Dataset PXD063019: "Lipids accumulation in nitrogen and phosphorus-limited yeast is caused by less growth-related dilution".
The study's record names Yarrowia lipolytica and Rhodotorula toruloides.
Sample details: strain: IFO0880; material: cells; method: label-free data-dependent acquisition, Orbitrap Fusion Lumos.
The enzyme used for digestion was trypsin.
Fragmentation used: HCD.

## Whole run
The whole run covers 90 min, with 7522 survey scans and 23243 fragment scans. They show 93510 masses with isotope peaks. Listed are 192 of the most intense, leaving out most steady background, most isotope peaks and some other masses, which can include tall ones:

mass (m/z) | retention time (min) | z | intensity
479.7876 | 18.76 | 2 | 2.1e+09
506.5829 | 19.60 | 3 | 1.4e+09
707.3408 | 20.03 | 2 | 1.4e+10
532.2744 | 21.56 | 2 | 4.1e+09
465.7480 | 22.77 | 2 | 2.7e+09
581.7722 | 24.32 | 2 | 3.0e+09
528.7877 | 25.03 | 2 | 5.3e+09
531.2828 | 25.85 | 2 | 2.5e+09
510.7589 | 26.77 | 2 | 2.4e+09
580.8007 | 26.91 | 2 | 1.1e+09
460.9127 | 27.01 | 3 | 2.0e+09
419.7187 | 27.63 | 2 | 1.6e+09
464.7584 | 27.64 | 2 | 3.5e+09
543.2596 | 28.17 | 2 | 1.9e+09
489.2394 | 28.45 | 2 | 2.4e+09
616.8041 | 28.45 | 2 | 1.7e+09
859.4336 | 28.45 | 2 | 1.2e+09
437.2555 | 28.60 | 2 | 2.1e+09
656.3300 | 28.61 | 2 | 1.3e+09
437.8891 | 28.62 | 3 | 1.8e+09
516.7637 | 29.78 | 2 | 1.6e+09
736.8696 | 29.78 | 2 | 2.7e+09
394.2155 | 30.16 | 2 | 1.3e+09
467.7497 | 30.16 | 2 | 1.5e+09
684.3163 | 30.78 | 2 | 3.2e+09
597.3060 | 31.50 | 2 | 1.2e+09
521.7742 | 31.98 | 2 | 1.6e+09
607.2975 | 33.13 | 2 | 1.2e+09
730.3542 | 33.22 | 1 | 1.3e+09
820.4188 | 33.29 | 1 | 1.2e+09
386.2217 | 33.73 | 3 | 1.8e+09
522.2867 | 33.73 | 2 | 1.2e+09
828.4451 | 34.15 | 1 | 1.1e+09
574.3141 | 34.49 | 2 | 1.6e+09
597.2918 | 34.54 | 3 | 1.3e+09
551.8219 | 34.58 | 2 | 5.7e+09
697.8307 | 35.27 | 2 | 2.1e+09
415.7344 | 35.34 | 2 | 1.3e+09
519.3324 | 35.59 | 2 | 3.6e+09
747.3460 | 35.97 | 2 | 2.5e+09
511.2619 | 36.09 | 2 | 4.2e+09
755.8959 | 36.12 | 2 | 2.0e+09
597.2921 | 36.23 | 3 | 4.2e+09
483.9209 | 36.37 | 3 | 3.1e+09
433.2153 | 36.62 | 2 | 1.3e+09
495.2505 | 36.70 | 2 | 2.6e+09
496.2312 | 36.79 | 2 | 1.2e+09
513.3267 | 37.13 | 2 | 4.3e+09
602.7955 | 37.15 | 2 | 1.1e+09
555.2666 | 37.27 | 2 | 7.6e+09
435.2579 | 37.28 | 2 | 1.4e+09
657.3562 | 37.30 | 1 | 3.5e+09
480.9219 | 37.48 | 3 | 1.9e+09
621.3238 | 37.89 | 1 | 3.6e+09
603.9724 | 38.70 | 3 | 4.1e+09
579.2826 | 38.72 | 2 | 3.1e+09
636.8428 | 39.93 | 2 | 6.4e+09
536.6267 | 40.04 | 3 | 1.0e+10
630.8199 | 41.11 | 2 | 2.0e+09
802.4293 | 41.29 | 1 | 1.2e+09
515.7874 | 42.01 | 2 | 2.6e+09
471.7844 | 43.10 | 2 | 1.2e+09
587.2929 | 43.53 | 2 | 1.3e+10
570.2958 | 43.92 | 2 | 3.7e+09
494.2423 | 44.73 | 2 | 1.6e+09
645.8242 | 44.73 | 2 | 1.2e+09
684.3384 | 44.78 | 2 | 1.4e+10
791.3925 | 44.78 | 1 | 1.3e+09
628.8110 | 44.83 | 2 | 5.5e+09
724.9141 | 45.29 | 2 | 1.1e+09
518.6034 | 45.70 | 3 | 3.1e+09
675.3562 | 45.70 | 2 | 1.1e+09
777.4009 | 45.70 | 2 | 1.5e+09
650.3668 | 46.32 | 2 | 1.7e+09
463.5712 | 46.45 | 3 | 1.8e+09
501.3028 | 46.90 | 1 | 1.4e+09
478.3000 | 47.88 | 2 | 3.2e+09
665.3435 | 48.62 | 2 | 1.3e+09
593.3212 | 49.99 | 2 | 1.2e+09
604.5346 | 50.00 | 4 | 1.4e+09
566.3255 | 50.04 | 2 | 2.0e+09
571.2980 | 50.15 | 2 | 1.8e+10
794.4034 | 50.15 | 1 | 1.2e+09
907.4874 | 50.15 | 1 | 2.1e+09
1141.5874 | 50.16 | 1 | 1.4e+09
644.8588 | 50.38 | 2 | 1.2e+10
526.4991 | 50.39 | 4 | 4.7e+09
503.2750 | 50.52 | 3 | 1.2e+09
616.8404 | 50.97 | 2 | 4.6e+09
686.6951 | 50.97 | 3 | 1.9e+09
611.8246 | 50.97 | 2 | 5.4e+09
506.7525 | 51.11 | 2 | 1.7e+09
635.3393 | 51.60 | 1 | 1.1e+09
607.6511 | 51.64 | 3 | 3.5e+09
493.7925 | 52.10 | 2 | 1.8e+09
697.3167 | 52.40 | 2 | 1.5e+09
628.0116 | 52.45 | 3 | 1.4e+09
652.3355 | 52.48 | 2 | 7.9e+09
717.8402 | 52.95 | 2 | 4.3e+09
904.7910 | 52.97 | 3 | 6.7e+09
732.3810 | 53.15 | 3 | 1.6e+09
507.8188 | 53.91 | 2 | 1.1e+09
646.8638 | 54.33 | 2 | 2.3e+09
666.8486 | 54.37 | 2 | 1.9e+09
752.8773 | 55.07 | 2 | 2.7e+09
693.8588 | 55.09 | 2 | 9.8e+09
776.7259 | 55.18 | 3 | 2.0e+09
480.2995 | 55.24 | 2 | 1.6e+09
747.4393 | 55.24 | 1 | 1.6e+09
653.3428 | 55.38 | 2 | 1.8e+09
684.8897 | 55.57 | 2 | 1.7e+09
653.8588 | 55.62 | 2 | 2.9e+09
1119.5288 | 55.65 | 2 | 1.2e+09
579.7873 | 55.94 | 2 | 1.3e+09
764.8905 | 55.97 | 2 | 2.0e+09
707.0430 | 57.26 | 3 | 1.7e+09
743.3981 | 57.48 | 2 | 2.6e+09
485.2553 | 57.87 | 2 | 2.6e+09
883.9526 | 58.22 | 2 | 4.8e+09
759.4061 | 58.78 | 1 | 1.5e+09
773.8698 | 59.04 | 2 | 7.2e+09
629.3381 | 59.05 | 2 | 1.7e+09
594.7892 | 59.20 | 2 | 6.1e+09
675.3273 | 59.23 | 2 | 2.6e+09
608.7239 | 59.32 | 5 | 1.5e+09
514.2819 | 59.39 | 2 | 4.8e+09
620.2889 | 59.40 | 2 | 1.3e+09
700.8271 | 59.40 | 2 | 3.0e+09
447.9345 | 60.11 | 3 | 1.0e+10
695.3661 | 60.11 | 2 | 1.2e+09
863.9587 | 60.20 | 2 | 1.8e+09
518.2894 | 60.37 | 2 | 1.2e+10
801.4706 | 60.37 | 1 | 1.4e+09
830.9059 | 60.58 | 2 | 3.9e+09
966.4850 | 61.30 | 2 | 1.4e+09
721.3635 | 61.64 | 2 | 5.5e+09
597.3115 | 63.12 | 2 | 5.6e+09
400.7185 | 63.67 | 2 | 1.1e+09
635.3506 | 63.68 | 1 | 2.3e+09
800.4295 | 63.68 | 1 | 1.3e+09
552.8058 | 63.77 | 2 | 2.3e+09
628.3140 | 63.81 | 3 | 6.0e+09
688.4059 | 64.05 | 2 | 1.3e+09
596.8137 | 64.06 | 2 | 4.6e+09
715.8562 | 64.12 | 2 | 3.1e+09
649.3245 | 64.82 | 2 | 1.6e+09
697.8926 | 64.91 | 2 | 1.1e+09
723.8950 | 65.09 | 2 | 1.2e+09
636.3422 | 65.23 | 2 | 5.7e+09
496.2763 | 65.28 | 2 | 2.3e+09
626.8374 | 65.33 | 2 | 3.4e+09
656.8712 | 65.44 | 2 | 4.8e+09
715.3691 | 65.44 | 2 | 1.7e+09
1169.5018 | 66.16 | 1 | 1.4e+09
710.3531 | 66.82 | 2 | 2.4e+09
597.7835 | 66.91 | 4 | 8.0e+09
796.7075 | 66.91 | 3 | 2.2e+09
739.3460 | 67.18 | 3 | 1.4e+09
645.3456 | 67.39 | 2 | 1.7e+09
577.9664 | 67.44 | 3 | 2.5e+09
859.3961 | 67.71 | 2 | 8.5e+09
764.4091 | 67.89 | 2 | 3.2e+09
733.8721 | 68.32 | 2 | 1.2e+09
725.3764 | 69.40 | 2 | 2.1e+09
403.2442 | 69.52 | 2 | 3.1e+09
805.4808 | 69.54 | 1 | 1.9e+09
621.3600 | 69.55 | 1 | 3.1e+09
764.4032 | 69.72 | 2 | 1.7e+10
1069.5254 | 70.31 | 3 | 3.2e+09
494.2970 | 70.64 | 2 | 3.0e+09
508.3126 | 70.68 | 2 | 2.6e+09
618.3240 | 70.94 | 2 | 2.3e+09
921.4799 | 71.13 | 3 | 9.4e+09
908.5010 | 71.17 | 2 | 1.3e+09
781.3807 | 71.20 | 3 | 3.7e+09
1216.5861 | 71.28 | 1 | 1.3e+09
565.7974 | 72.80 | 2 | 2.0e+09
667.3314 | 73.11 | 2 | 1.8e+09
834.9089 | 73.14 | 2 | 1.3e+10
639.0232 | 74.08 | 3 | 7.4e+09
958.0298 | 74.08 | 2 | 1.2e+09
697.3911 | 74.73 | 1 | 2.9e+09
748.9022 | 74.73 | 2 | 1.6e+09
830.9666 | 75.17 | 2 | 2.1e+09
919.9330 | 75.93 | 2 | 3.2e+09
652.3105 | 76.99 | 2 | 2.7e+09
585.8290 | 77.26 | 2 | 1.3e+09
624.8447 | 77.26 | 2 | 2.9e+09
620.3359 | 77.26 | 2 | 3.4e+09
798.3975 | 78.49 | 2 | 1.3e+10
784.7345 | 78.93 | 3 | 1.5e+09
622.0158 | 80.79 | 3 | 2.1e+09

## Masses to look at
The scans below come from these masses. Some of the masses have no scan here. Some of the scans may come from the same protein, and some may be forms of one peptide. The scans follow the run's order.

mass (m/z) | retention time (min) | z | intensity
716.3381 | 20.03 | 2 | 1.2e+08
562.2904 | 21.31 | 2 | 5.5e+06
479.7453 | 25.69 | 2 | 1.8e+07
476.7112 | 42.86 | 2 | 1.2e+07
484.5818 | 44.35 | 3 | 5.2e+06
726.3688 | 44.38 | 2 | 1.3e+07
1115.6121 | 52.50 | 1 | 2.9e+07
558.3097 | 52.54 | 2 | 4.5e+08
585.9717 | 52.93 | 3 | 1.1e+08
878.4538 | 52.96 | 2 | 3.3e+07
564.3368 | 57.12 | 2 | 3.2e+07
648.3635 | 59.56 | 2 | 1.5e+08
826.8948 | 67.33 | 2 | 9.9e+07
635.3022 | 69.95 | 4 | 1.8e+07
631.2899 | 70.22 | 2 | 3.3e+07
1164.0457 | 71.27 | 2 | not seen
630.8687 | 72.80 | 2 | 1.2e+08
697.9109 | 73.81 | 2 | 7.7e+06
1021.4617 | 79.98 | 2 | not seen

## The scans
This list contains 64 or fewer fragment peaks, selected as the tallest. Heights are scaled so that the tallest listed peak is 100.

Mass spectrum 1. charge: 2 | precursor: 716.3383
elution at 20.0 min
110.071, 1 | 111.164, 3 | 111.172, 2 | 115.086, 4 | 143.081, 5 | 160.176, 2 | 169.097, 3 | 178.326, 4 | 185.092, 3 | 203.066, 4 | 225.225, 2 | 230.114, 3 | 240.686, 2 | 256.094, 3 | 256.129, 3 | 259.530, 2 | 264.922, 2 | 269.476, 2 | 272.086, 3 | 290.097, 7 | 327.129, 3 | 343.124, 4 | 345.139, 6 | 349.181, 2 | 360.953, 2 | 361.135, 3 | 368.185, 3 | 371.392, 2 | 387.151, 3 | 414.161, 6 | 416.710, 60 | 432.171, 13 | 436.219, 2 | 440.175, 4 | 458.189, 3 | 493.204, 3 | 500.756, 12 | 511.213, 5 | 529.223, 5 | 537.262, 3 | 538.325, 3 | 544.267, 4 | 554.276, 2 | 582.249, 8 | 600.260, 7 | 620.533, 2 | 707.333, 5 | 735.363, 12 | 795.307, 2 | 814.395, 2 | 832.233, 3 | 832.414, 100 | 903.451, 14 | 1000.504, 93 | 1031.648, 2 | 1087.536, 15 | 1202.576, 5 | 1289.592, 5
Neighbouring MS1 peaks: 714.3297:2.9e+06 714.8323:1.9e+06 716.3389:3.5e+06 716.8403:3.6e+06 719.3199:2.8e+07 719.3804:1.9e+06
Putative IDs: {"AASDSPAPPTTSSSR": "99%"}
From: Proteophosphoglycan ppg4 (FGENESH: predicted gene_2.182, A0A0K3C925)
Peak annotations: 349.181: y3+, 436.219: y4+, 537.262: y5+, 735.363: y7+, 368.185: y7++, 832.414: y8+, 416.710: y8++, 903.451: y9+, 1000.504: y10+, 500.756: y10++, 1087.536: y11+, 544.267: y11++, 1289.592: y13+, 143.081: b2+, 230.114: b3+, 345.139: b4+, 432.171: b5+, 529.223: b6+, 600.260: b7+, 814.395: y8-H2O+, 327.129: b4-H2O+, 414.161: b5-H2O+, 511.213: b6-H2O+, 582.249: b7-H2O+, 115.086: a2+, 707.333: parent-H2O++, 169.097: int PA, 185.092: int SP, 203.066: int SD, 256.129: int SPA, 272.086: int SDS-H2O, 290.097: int SDS, 361.135: int ASDS, 387.151: int SDSP

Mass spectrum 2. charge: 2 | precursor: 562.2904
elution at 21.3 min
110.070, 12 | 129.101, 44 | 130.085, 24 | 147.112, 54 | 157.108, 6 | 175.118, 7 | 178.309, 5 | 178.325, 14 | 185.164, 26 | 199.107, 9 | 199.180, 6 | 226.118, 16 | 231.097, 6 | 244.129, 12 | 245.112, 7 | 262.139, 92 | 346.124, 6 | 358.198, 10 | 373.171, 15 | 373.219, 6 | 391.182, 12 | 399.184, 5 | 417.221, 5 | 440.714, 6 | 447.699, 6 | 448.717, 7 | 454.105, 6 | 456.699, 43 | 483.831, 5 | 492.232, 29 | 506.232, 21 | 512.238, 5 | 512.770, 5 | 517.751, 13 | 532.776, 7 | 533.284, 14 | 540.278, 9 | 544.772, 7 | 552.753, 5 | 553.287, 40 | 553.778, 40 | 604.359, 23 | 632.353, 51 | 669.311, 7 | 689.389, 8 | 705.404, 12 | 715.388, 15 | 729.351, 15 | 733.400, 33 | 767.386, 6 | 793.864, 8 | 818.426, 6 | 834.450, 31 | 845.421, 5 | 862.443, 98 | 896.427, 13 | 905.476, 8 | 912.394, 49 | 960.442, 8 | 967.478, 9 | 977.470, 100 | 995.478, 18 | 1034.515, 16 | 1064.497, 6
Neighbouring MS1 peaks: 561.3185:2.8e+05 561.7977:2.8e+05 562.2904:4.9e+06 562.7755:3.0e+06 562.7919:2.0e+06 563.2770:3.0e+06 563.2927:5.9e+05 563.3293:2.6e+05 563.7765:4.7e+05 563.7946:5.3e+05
Putative IDs: {"RFATGVTEDK": "99%"}
From: DNA-directed RNA polymerase III subunit Rpc5 (FGENESH: predicted gene_9.318, A0A0K3CPJ4)
Peak annotations: 147.112: y1+, 262.139: y2+, 391.182: y3+, 492.232: y4+, 967.478: y9+, 533.284: b5+, 632.353: b6+, 733.400: b7+, 862.443: b8+, 977.470: b9+, 129.101: y1-H2O+, 130.085: y1-NH3+, 244.129: y2-H2O+, 245.112: y2-NH3+, 373.171: y3-H2O+, 715.388: b7-H2O+, 358.198: b7-H2O++, 845.421: b8-NH3+, 960.442: b9-NH3+, 604.359: a6+, 705.404: a7+, 834.450: a8+, 553.287: parent-H2O++, 553.778: parent-NH3++, 231.097: int TE, 346.124: int TED

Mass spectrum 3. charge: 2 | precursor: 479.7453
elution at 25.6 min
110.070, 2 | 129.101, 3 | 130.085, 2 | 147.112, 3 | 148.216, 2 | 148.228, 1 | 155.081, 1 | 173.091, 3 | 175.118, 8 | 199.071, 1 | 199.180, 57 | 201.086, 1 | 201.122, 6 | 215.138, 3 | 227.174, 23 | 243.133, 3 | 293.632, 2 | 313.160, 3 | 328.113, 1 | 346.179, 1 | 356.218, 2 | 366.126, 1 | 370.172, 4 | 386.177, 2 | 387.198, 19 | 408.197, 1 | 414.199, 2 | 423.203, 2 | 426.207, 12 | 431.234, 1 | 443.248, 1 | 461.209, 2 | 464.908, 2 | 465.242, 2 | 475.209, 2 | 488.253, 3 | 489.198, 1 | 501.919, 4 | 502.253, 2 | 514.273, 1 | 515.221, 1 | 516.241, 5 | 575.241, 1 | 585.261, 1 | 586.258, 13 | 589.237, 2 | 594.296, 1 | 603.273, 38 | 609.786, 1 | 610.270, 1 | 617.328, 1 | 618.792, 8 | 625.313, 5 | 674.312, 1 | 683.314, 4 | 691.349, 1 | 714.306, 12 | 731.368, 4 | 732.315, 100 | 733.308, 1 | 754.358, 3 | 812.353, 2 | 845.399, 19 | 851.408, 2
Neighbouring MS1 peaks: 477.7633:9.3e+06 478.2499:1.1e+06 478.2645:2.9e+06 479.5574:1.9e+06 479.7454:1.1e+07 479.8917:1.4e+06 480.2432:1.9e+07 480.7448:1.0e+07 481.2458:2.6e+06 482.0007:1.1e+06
Putative IDs: {"LLESEPDR": "99%"}
From: RHTO0S20e01662g1_1 (RHTO0S_20e01662g, A0A061BFN0)
Peak annotations: 175.118: y1+, 387.198: y3+, 516.241: y4+, 603.273: y5+, 732.315: y6+, 845.399: y7+, 423.203: y7++, 227.174: b2+, 356.218: b3+, 443.248: b4+, 370.172: y3-NH3+, 585.261: y5-H2O+, 714.306: y6-H2O+, 414.199: y7-H2O++, 199.180: a2+, 215.138: int LE-CO, 243.133: int LE

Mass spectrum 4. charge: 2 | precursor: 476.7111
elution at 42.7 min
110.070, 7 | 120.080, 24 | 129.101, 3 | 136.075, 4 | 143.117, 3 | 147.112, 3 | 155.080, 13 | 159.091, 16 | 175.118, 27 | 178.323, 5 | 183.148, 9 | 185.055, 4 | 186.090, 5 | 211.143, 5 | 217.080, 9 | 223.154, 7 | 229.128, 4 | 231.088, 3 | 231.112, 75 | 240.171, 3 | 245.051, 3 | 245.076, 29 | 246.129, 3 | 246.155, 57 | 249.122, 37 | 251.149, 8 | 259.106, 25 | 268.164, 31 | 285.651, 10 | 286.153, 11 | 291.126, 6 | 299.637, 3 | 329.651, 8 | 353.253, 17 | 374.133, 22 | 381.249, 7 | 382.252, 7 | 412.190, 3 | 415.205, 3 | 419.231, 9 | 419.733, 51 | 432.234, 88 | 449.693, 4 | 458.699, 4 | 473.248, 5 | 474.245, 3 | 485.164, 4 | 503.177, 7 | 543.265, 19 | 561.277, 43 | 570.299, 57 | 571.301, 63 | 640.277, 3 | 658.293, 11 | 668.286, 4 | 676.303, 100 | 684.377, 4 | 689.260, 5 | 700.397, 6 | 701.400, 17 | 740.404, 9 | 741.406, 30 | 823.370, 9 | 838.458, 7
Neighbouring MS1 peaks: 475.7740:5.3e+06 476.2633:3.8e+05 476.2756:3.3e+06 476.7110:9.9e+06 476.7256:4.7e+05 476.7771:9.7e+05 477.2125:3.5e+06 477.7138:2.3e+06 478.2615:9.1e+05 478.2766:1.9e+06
Putative IDs: {"EFDEWAR": "99%"}
From: Proteophosphoglycan ppg4 (FGENESH: predicted gene_5.251, A0A0K3CE78)
Peak annotations: 175.118: y1+, 246.155: y2+, 432.234: y3+, 561.277: y4+, 676.303: y5+, 823.370: y6+, 412.190: y6++, 229.128: y2-NH3+, 415.205: y3-NH3+, 543.265: y4-H2O+, 658.293: y5-H2O+, 329.651: y5-H2O++, 259.106: b2-H2O+, 374.133: b3-H2O+, 503.177: b4-H2O+, 689.260: b5-H2O+, 249.122: a2+, 217.080: int DE-CO, 245.076: int DE, 120.080: immonium F, 159.091: immonium W
Probable second peptide in the scan: LPGLPPNSR (2+, m/z 475.77): 211.143: b2+, 268.164: b3+, 381.249: b4+, 473.248: y4+, 570.299: y5+, 740.404: y7+

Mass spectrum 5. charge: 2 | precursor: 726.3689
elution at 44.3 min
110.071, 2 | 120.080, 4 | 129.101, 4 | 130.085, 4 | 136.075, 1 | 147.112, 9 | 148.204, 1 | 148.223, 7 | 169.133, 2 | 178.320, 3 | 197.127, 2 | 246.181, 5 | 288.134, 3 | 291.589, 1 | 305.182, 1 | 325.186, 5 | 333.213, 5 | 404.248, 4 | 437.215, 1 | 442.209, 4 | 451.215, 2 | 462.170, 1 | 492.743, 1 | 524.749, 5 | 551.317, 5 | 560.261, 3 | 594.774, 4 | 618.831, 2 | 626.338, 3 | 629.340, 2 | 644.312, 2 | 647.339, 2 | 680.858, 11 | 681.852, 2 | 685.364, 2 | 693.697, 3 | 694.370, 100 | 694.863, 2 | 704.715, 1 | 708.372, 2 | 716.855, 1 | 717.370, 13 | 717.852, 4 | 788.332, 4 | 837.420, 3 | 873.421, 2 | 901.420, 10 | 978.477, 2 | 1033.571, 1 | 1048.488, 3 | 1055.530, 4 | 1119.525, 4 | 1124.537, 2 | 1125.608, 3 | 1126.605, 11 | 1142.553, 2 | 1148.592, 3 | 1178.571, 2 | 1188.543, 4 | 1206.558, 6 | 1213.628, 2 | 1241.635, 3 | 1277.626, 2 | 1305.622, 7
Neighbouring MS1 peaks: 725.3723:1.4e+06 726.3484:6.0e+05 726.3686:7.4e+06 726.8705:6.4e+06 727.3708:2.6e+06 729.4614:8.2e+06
Putative IDs: {"M(+15.99)RDNGPTIFASVK": "99%"}
From: P-loop containing nucleoside triphosphate hydrolase protein (AAT19DRAFT_10886, A0A2S9ZY75)
Peak annotations: 147.112: y1+, 246.181: y2+, 333.213: y3+, 404.248: y4+, 551.317: y5+, 1033.571: y10+, 1148.592: y11+, 788.332: b7+, 901.420: b8+, 451.215: b8++, 1048.488: b9+, 524.749: b9++, 1119.525: b10+, 560.261: b10++, 1206.558: b11+, 1305.622: b12+, 129.101: y1-H2O+, 130.085: y1-NH3+, 837.420: b8-CH4SO+, 442.209: b8-H2O++, 1055.530: b10-CH4SO+, 1142.553: b11-CH4SO+, 1188.543: b11-H2O+, 594.774: b11-H2O++, 644.312: b12-H2O++, 873.421: a8+, 1277.626: a12+, 694.370: parent-CH4SO++, 717.370: parent-H2O++, 717.852: parent-NH3++, 120.080: immonium F

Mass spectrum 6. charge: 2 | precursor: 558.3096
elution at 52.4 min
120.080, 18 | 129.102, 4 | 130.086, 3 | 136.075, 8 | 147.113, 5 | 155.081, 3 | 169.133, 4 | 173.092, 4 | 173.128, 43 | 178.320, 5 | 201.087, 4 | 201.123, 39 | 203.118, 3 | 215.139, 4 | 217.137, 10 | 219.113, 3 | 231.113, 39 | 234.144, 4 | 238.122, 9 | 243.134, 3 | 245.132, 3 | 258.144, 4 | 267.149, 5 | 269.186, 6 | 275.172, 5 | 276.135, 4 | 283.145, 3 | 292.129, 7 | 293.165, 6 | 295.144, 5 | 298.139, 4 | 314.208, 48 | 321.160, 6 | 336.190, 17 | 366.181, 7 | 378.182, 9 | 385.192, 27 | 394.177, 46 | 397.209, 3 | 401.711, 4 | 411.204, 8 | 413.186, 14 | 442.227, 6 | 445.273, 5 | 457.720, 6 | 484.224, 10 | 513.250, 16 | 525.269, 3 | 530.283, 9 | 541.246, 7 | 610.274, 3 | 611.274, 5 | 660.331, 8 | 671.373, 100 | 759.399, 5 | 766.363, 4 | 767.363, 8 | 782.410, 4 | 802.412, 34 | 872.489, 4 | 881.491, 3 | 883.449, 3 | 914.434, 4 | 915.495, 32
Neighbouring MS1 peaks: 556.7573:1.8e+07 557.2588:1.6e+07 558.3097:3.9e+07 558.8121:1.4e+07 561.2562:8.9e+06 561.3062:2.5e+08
Putative IDs: {"SLLMPEAVQK": "99%"}
From: Lon protease homolog, mitochondrial (FGENESH: predicted gene_1.188, A0A0K3C6Q9)
Peak annotations: 147.113: y1+, 275.172: y2+, 445.273: y4+, 671.373: y6+, 336.190: y6++, 802.412: y7+, 401.711: y7++, 915.495: y8+, 201.123: b2+, 314.208: b3+, 129.102: y1-H2O+, 130.086: y1-NH3+, 258.144: y2-NH3+, 173.128: a2+, 173.092: int EA-CO, 201.087: int EA, 217.137: int LM-CO, 245.132: int LM, 298.139: int PEA, 397.209: int PEAV, 525.269: int PEAVQ

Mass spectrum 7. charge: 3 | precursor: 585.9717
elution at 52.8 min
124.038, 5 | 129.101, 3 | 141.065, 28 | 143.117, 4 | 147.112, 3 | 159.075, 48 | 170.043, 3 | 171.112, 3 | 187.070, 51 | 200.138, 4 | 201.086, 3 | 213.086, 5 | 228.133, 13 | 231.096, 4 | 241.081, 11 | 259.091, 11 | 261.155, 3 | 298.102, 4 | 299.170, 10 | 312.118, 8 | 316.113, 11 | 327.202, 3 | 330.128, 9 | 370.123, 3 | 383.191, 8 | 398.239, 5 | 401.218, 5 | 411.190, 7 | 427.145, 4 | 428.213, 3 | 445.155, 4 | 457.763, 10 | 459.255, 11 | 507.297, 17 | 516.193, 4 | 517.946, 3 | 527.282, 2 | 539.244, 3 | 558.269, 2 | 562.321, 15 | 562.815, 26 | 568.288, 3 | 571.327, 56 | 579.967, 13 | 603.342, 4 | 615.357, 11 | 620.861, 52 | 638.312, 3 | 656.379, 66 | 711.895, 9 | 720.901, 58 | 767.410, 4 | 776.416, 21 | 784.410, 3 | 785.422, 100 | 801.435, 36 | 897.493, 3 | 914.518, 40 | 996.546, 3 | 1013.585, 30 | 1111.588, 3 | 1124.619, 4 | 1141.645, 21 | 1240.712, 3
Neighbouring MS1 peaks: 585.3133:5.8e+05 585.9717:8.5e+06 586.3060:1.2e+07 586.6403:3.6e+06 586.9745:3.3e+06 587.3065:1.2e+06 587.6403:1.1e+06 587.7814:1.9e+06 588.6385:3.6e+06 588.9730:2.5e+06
Putative IDs: {"GEEEAVQVIWRPTNK": "99%"}
From: Proteophosphoglycan ppg4 (FGENESH: predicted gene_2.182, A0A0K3C925)
Peak annotations: 147.112: y1+, 261.155: y2+, 459.255: y4+, 615.357: y5+, 801.435: y6+, 401.218: y6++, 914.518: y7+, 457.763: y7++, 1013.585: y8+, 507.297: y8++, 1141.645: y9+, 571.327: y9++, 1240.712: y10+, 620.861: y10++, 656.379: y11++, 720.901: y12++, 785.422: y13++, 187.070: b2+, 316.113: b3+, 445.155: b4+, 516.193: b5+, 129.101: y1-H2O+, 784.410: y6-NH3+, 897.493: y7-NH3+, 1124.619: y9-NH3+, 562.321: y9-H2O++, 562.815: y9-NH3++, 711.895: y12-H2O++, 776.416: y13-H2O++, 298.102: b3-H2O+, 427.145: b4-H2O+, 159.075: a2+, 579.967: parent-H2O+++, 143.117: int AV-CO, 171.112: int AV, 200.138: int VQ-CO, 201.086: int EA, 228.133: int VQ, 231.096: int EE-CO, 241.081: int EE-H2O, 259.091: int EE, 299.170: int AVQ, 312.118: int EEA-H2O, 327.202: int VQV, 330.128: int EEA, 398.239: int AVQV, 428.213: int EAVQ

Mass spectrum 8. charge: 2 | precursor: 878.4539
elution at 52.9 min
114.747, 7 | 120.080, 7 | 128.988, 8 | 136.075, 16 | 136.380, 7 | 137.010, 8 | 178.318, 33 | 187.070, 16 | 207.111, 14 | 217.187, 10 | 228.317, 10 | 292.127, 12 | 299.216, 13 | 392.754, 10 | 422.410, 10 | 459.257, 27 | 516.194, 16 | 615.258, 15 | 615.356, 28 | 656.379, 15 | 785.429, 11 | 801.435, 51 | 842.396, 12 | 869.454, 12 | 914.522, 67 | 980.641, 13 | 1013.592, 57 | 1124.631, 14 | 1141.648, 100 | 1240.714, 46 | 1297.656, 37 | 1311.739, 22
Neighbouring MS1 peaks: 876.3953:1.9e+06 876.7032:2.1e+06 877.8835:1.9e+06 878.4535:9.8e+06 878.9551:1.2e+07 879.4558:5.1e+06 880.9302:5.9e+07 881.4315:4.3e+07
The same neutral mass as scan 7, in a different charge state and at about the same time. Recurring here: that scan's y5+, y6+, y7+, y8+, y9+, y10+, y11++ and y13++.
Putative IDs: {"GEEEAVQVIWRPTNK": "99%"}
From: Proteophosphoglycan ppg4 (FGENESH: predicted gene_2.182, A0A0K3C925)
Peak annotations: 459.257: y4+, 615.356: y5+, 801.435: y6+, 914.522: y7+, 1013.592: y8+, 1141.648: y9+, 1240.714: y10+, 1311.739: y11+, 656.379: y11++, 785.429: y13++, 187.070: b2+, 516.194: b5+, 615.258: b6+, 842.396: b8+, 1297.656: b11+, 1124.631: y9-NH3+, 869.454: parent-H2O++

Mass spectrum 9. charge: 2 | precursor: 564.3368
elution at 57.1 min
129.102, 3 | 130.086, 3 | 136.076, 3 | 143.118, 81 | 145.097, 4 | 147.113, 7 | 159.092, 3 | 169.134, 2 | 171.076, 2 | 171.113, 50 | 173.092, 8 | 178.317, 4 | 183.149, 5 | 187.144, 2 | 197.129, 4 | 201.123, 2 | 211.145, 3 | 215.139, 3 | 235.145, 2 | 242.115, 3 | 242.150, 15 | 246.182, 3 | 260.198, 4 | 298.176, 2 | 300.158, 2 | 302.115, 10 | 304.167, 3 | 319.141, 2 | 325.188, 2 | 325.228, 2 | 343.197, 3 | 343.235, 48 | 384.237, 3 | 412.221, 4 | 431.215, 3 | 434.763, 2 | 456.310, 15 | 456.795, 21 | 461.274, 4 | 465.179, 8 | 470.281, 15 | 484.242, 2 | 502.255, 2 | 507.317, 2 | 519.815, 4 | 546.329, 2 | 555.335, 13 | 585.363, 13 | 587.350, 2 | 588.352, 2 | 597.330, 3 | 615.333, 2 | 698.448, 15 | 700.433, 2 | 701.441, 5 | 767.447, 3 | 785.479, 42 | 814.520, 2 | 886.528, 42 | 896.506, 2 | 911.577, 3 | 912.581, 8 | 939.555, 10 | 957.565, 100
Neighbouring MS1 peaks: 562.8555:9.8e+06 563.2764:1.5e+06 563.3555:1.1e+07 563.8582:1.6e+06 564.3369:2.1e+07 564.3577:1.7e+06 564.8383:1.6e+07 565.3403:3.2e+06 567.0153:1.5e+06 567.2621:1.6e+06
Putative IDs: {"AVATSLEIPVK": "99%"}
From: OsmC family protein (Rt10032_c04g1852, A0A511KCX9)
Peak annotations: 147.113: y1+, 246.182: y2+, 343.235: y3+, 585.363: y5+, 698.448: y6+, 785.479: y7+, 886.528: y8+, 957.565: y9+, 171.113: b2+, 242.150: b3+, 343.197: b4+, 129.102: y1-H2O+, 130.086: y1-NH3+, 384.237: y7-H2O++, 434.763: y8-H2O++, 939.555: y9-H2O+, 470.281: y9-H2O++, 519.815: y10-H2O++, 325.188: b4-H2O+, 412.221: b5-H2O+, 143.118: a2+, 555.335: parent-H2O++, 145.097: int AT-CO, 169.134: int PV-CO, 173.092: int AT, 183.149: int IP-CO, 197.129: int PV, 201.123: int SL, 211.145: int IP, 431.215: int TSLE

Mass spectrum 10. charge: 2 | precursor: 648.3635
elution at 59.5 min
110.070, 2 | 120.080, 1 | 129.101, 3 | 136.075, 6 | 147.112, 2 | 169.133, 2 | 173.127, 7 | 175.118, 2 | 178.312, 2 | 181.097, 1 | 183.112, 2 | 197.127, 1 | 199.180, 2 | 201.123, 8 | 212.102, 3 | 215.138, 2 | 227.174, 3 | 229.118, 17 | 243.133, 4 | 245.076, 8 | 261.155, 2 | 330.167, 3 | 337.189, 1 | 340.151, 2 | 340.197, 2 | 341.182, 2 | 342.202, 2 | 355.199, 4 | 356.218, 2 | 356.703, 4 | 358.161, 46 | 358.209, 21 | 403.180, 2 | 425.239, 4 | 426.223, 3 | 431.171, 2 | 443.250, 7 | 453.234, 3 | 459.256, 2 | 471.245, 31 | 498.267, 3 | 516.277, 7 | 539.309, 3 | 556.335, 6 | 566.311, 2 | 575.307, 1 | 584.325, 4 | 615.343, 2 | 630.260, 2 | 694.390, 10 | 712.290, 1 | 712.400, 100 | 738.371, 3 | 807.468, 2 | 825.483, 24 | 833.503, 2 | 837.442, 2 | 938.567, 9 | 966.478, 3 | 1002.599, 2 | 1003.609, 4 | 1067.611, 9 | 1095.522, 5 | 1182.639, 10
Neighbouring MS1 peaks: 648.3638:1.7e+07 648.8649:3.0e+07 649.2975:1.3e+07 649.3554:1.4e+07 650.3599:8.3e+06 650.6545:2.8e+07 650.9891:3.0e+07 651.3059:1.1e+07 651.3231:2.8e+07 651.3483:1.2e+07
Putative IDs: {"IDELLPVGTPNK": "99%"}
From: Lon protease homolog, mitochondrial (FGENESH: predicted gene_1.188, A0A0K3C6Q9)
Peak annotations: 147.112: y1+, 261.155: y2+, 358.209: y3+, 459.256: y4+, 516.277: y5+, 615.343: y6+, 712.400: y7+, 356.703: y7++, 825.483: y8+, 938.567: y9+, 1067.611: y10+, 1182.639: y11+, 229.118: b2+, 358.161: b3+, 471.245: b4+, 584.325: b5+, 129.101: y1-H2O+, 340.197: y3-H2O+, 341.182: y3-NH3+, 498.267: y5-H2O+, 694.390: y7-H2O+, 807.468: y8-H2O+, 340.151: b3-H2O+, 453.234: b4-H2O+, 201.123: a2+, 330.167: a3+, 443.250: a4+, 556.335: a5+, 169.133: int PV-CO, 197.127: int PV, 199.180: int LL-CO, 212.102: int PN, 215.138: int EL-CO, 227.174: int LL, 243.133: int EL, 245.076: int DE, 355.199: int PVGT, 356.218: int ELL

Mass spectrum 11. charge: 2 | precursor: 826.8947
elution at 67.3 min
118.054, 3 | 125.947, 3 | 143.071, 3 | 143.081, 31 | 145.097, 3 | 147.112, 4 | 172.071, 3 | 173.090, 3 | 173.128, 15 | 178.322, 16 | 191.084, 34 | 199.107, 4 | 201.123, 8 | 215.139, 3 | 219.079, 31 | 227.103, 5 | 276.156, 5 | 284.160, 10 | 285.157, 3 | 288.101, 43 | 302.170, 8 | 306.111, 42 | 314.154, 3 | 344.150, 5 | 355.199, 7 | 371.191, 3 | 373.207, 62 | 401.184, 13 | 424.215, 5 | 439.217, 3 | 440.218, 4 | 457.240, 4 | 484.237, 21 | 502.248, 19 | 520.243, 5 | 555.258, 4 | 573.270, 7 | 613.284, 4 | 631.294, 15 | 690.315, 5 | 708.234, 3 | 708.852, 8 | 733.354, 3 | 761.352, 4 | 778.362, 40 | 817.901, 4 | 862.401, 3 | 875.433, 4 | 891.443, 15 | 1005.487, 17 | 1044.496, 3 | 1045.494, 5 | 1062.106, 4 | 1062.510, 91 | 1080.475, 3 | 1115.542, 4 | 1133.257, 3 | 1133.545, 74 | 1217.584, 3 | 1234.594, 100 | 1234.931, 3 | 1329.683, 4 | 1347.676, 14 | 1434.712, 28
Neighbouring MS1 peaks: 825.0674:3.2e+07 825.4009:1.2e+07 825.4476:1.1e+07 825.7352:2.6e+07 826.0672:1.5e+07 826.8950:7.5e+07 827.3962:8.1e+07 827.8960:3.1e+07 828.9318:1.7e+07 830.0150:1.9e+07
Putative IDs: {"SMSLTAGNIFEEPEK": "99%"}
From: Lon protease homolog, mitochondrial (FGENESH: predicted gene_1.188, A0A0K3C6Q9)
Peak annotations: 147.112: y1+, 276.156: y2+, 373.207: y3+, 502.248: y4+, 631.294: y5+, 778.362: y6+, 891.443: y7+, 1005.487: y8+, 1062.510: y9+, 1133.545: y10+, 1234.594: y11+, 1347.676: y12+, 1434.712: y13+, 219.079: b2+, 306.111: b3+, 520.243: b5+, 875.433: b9+, 355.199: y3-H2O+, 484.237: y4-H2O+, 613.284: y5-H2O+, 1044.496: y9-H2O+, 1115.542: y10-H2O+, 708.852: y13-H2O++, 288.101: b3-H2O+, 401.184: b4-H2O+, 573.270: b6-H2O+, 191.084: a2+, 145.097: int TA-CO, 172.071: int GN, 173.090: int TA, 173.128: int SL-CO, 199.107: int EP-CO, 201.123: int SL, 215.139: int LT, 227.103: int EP, 284.160: int SLT-H2O, 285.157: int GNI, 302.170: int SLT

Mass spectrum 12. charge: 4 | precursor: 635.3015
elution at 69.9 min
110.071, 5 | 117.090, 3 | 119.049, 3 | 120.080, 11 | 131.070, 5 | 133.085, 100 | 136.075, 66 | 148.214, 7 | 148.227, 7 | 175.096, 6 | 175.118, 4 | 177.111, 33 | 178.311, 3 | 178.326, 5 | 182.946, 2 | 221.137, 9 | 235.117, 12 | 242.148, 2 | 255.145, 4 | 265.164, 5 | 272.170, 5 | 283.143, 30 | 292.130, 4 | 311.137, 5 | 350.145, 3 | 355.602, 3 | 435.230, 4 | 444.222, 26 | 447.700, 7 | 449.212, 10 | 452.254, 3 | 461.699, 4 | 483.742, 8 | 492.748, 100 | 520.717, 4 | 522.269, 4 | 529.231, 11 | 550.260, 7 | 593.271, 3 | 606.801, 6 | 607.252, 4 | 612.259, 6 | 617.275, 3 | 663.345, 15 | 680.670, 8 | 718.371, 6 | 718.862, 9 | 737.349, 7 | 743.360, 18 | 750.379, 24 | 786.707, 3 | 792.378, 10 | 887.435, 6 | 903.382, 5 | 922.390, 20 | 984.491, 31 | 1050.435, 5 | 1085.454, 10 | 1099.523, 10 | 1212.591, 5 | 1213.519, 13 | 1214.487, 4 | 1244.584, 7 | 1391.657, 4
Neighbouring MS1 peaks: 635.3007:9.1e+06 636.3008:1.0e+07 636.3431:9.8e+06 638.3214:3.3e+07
Putative IDs: {"YFGMHTNAYQILDPHDSLYPR": "99%"}
From: Proteophosphoglycan ppg4 (FGENESH: predicted gene_2.182, A0A0K3C925)
Peak annotations: 175.118: y1+, 272.170: y2+, 435.230: y3+, 750.379: y6+, 887.435: y7+, 444.222: y7++, 984.491: y8+, 492.748: y8++, 1099.523: y9+, 550.260: y9++, 1212.591: y10+, 606.801: y10++, 663.345: y11++, 680.670: y17+++, 743.360: y19+++, 792.378: y20+++, 311.137: b2+, 922.390: b8+, 461.699: b8++, 1085.454: b9+, 1213.519: b10+, 607.252: b10++, 255.145: y2-NH3+, 483.742: y8-H2O++, 718.371: y12-H2O++, 718.862: y12-NH3++, 350.145: b3-H2O+, 283.143: a2+, 235.117: int PH, 242.148: int QI, 292.130: int YQ, 110.071: immonium H, 120.080: immonium F, 136.075: immonium Y

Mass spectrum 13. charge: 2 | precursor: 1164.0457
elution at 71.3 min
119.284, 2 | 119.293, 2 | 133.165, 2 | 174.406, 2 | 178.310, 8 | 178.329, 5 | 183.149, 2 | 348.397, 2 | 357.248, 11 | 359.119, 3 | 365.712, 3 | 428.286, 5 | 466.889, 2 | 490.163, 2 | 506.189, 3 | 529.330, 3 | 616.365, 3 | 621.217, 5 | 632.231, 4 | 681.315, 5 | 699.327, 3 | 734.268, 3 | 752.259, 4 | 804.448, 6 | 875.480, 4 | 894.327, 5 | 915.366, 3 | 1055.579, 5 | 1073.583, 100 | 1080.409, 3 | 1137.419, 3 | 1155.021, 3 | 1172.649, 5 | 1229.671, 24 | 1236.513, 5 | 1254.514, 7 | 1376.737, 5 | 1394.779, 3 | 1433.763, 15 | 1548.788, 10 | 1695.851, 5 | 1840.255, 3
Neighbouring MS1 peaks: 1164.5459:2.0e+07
Putative IDs: {"AAMGEGDFDGFGVPTASTSTAPIK": "99%"}
From: Protein OS-9 homolog (FGENESH: predicted gene_1.559, A0A0K3C794)
Peak annotations: 357.248: y3+, 428.286: y4+, 529.330: y5+, 616.365: y6+, 804.448: y8+, 875.480: y9+, 1073.583: y11+, 1172.649: y12+, 1229.671: y13+, 1376.737: y14+, 1433.763: y15+, 1548.788: y16+, 1695.851: y17+, 632.231: b7+, 894.327: b9+, 1254.514: b13+, 1055.579: y11-H2O+, 1080.409: b11-H2O+, 1137.419: b12-H2O+, 359.119: int GEGD

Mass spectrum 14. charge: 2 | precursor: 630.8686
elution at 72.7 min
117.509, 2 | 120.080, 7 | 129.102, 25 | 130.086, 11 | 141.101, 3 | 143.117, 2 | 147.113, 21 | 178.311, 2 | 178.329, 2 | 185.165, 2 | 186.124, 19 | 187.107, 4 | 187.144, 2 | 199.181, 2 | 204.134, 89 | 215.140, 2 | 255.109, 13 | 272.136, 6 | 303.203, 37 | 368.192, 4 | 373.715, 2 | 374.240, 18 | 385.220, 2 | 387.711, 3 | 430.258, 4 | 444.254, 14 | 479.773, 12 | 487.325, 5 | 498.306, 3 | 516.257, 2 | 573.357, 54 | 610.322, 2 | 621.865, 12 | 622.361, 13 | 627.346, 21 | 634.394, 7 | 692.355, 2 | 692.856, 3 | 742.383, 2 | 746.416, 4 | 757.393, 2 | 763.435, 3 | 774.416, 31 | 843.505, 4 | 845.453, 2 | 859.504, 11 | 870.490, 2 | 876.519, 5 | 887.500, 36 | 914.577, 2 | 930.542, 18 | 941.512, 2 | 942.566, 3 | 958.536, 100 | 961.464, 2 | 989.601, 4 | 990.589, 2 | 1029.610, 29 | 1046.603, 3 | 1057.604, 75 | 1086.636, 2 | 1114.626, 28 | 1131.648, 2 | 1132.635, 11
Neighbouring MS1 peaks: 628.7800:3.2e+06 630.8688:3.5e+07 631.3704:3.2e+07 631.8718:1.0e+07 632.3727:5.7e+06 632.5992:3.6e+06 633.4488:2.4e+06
Putative IDs: {"DRILEFLAVGK": "99%"}
From: Lon protease homolog, mitochondrial (FGENESH: predicted gene_1.188, A0A0K3C6Q9)
Peak annotations: 147.113: y1+, 204.134: y2+, 303.203: y3+, 374.240: y4+, 487.325: y5+, 634.394: y6+, 763.435: y7+, 876.519: y8+, 989.601: y9+, 573.357: y10++, 272.136: b2+, 385.220: b3+, 498.306: b4+, 627.346: b5+, 774.416: b6+, 387.711: b6++, 887.500: b7+, 444.254: b7++, 958.536: b8+, 479.773: b8++, 1057.604: b9+, 1114.626: b10+, 129.102: y1-H2O+, 130.086: y1-NH3+, 186.124: y2-H2O+, 187.107: y2-NH3+, 746.416: y7-NH3+, 255.109: b2-NH3+, 368.192: b3-NH3+, 610.322: b5-NH3+, 757.393: b6-NH3+, 941.512: b8-NH3+, 859.504: a7+, 930.542: a8+, 1029.610: a9+, 1086.636: a10+, 621.865: parent-H2O++, 622.361: parent-NH3++, 120.080: immonium F

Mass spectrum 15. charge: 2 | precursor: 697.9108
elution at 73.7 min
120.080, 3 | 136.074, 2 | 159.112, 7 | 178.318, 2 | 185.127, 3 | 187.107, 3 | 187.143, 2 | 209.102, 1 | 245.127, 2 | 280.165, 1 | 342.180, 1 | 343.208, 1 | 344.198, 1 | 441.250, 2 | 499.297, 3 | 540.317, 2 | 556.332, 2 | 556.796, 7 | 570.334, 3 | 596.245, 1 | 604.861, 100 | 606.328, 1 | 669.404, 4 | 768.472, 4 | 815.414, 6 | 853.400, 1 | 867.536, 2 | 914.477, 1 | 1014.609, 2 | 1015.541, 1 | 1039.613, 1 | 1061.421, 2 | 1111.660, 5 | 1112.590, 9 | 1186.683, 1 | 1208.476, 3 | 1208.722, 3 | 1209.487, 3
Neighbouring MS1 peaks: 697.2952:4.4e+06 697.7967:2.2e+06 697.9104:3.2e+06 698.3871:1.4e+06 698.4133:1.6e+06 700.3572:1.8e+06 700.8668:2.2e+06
Putative IDs: {"SVPPFVVVAGVPAR": "99%"}
From: FGENESH: predicted gene_11.38 protein (FGENESH: predicted gene_11.38, A0A0K3CR49)
Peak annotations: 343.208: y3+, 499.297: y5+, 570.334: y6+, 669.404: y7+, 768.472: y8+, 867.536: y9+, 1014.609: y10+, 1111.660: y11+, 556.332: y11++, 1208.722: y12+, 604.861: y12++, 187.107: b2+, 159.112: a2+, 245.127: int PF, 342.180: int PPF, 344.198: int PFV, 441.250: int VPPF, 540.317: int PPFVV, 120.080: immonium F

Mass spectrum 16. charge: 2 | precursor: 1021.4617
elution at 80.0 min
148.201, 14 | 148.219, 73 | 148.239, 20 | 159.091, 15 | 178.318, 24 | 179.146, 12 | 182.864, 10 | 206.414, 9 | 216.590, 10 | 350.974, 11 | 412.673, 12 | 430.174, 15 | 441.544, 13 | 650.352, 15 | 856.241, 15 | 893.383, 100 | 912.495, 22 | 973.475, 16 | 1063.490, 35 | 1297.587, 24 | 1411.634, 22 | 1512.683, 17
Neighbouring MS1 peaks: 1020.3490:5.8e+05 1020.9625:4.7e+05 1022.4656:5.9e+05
Putative IDs: unassigned
Seems to contain ions of: GGWEVTNSFAVPFEEDEK (2+, m/z 1020.96): 430.174: b4+, 893.383: y7+, 1063.490: y9+, 1297.587: y11+, 1411.634: y12+, 1512.683: y13+

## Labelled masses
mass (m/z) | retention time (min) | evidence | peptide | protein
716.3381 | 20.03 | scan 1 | AASDSPAPPTTSSSR | Proteophosphoglycan ppg4 (A0A0K3C925)
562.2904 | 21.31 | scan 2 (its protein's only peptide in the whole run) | RFATGVTEDK | DNA-directed RNA polymerase III subunit Rpc5 (A0A0K3CPJ4) (rests on one peptide)
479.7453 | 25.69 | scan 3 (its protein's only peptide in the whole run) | LLESEPDR | RHTO0S20e01662g1_1 (A0A061BFN0) (rests on one peptide)
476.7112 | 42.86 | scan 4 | EFDEWAR | Proteophosphoglycan ppg4 (A0A0K3CE78)
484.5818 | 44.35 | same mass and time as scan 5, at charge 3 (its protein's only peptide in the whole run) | M(+15.99)RDNGPTIFASVK | P-loop containing nucleoside triphosphate hydrolase protein (A0A2S9ZY75) (rests on one peptide)
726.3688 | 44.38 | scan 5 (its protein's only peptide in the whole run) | M(+15.99)RDNGPTIFASVK | P-loop containing nucleoside triphosphate hydrolase protein (A0A2S9ZY75) (rests on one peptide)
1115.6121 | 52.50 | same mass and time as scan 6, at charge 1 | SLLMPEAVQK | Lon protease homolog, mitochondrial (A0A0K3C6Q9)
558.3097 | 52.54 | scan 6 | SLLMPEAVQK | Lon protease homolog, mitochondrial (A0A0K3C6Q9)
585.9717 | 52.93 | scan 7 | GEEEAVQVIWRPTNK | Proteophosphoglycan ppg4 (A0A0K3C925)
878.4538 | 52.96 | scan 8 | GEEEAVQVIWRPTNK | Proteophosphoglycan ppg4 (A0A0K3C925)
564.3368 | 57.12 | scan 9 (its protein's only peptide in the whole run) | AVATSLEIPVK | OsmC family protein (A0A511KCX9) (rests on one peptide)
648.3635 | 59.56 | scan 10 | IDELLPVGTPNK | Lon protease homolog, mitochondrial (A0A0K3C6Q9)
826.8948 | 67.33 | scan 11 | SMSLTAGNIFEEPEK | Lon protease homolog, mitochondrial (A0A0K3C6Q9)
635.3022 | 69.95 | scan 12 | YFGMHTNAYQILDPHDSLYPR | Proteophosphoglycan ppg4 (A0A0K3C925)
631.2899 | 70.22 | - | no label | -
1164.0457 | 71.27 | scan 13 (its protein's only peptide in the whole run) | AAMGEGDFDGFGVPTASTSTAPIK | Protein OS-9 homolog (A0A0K3C794) (rests on one peptide)
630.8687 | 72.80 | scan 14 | DRILEFLAVGK | Lon protease homolog, mitochondrial (A0A0K3C6Q9)
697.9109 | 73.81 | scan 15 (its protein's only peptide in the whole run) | SVPPFVVVAGVPAR | FGENESH: predicted gene_11.38 protein (A0A0K3CR49) (rests on one peptide)
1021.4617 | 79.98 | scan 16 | no label | -

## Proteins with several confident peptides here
- Scans 1, 7, 8 and 12: 3 peptides of Proteophosphoglycan ppg4 (FGENESH: predicted gene_2.182, A0A0K3C925). These scans cover residues 57-71, 319-339 and 404-418 of its 1787 residues.
- Scans 6, 10, 11 and 14: 4 peptides of Lon protease homolog, mitochondrial (FGENESH: predicted gene_1.188, A0A0K3C6Q9). These scans cover residues 291-302, 483-497, 594-603 and 666-676 of its 1226 residues.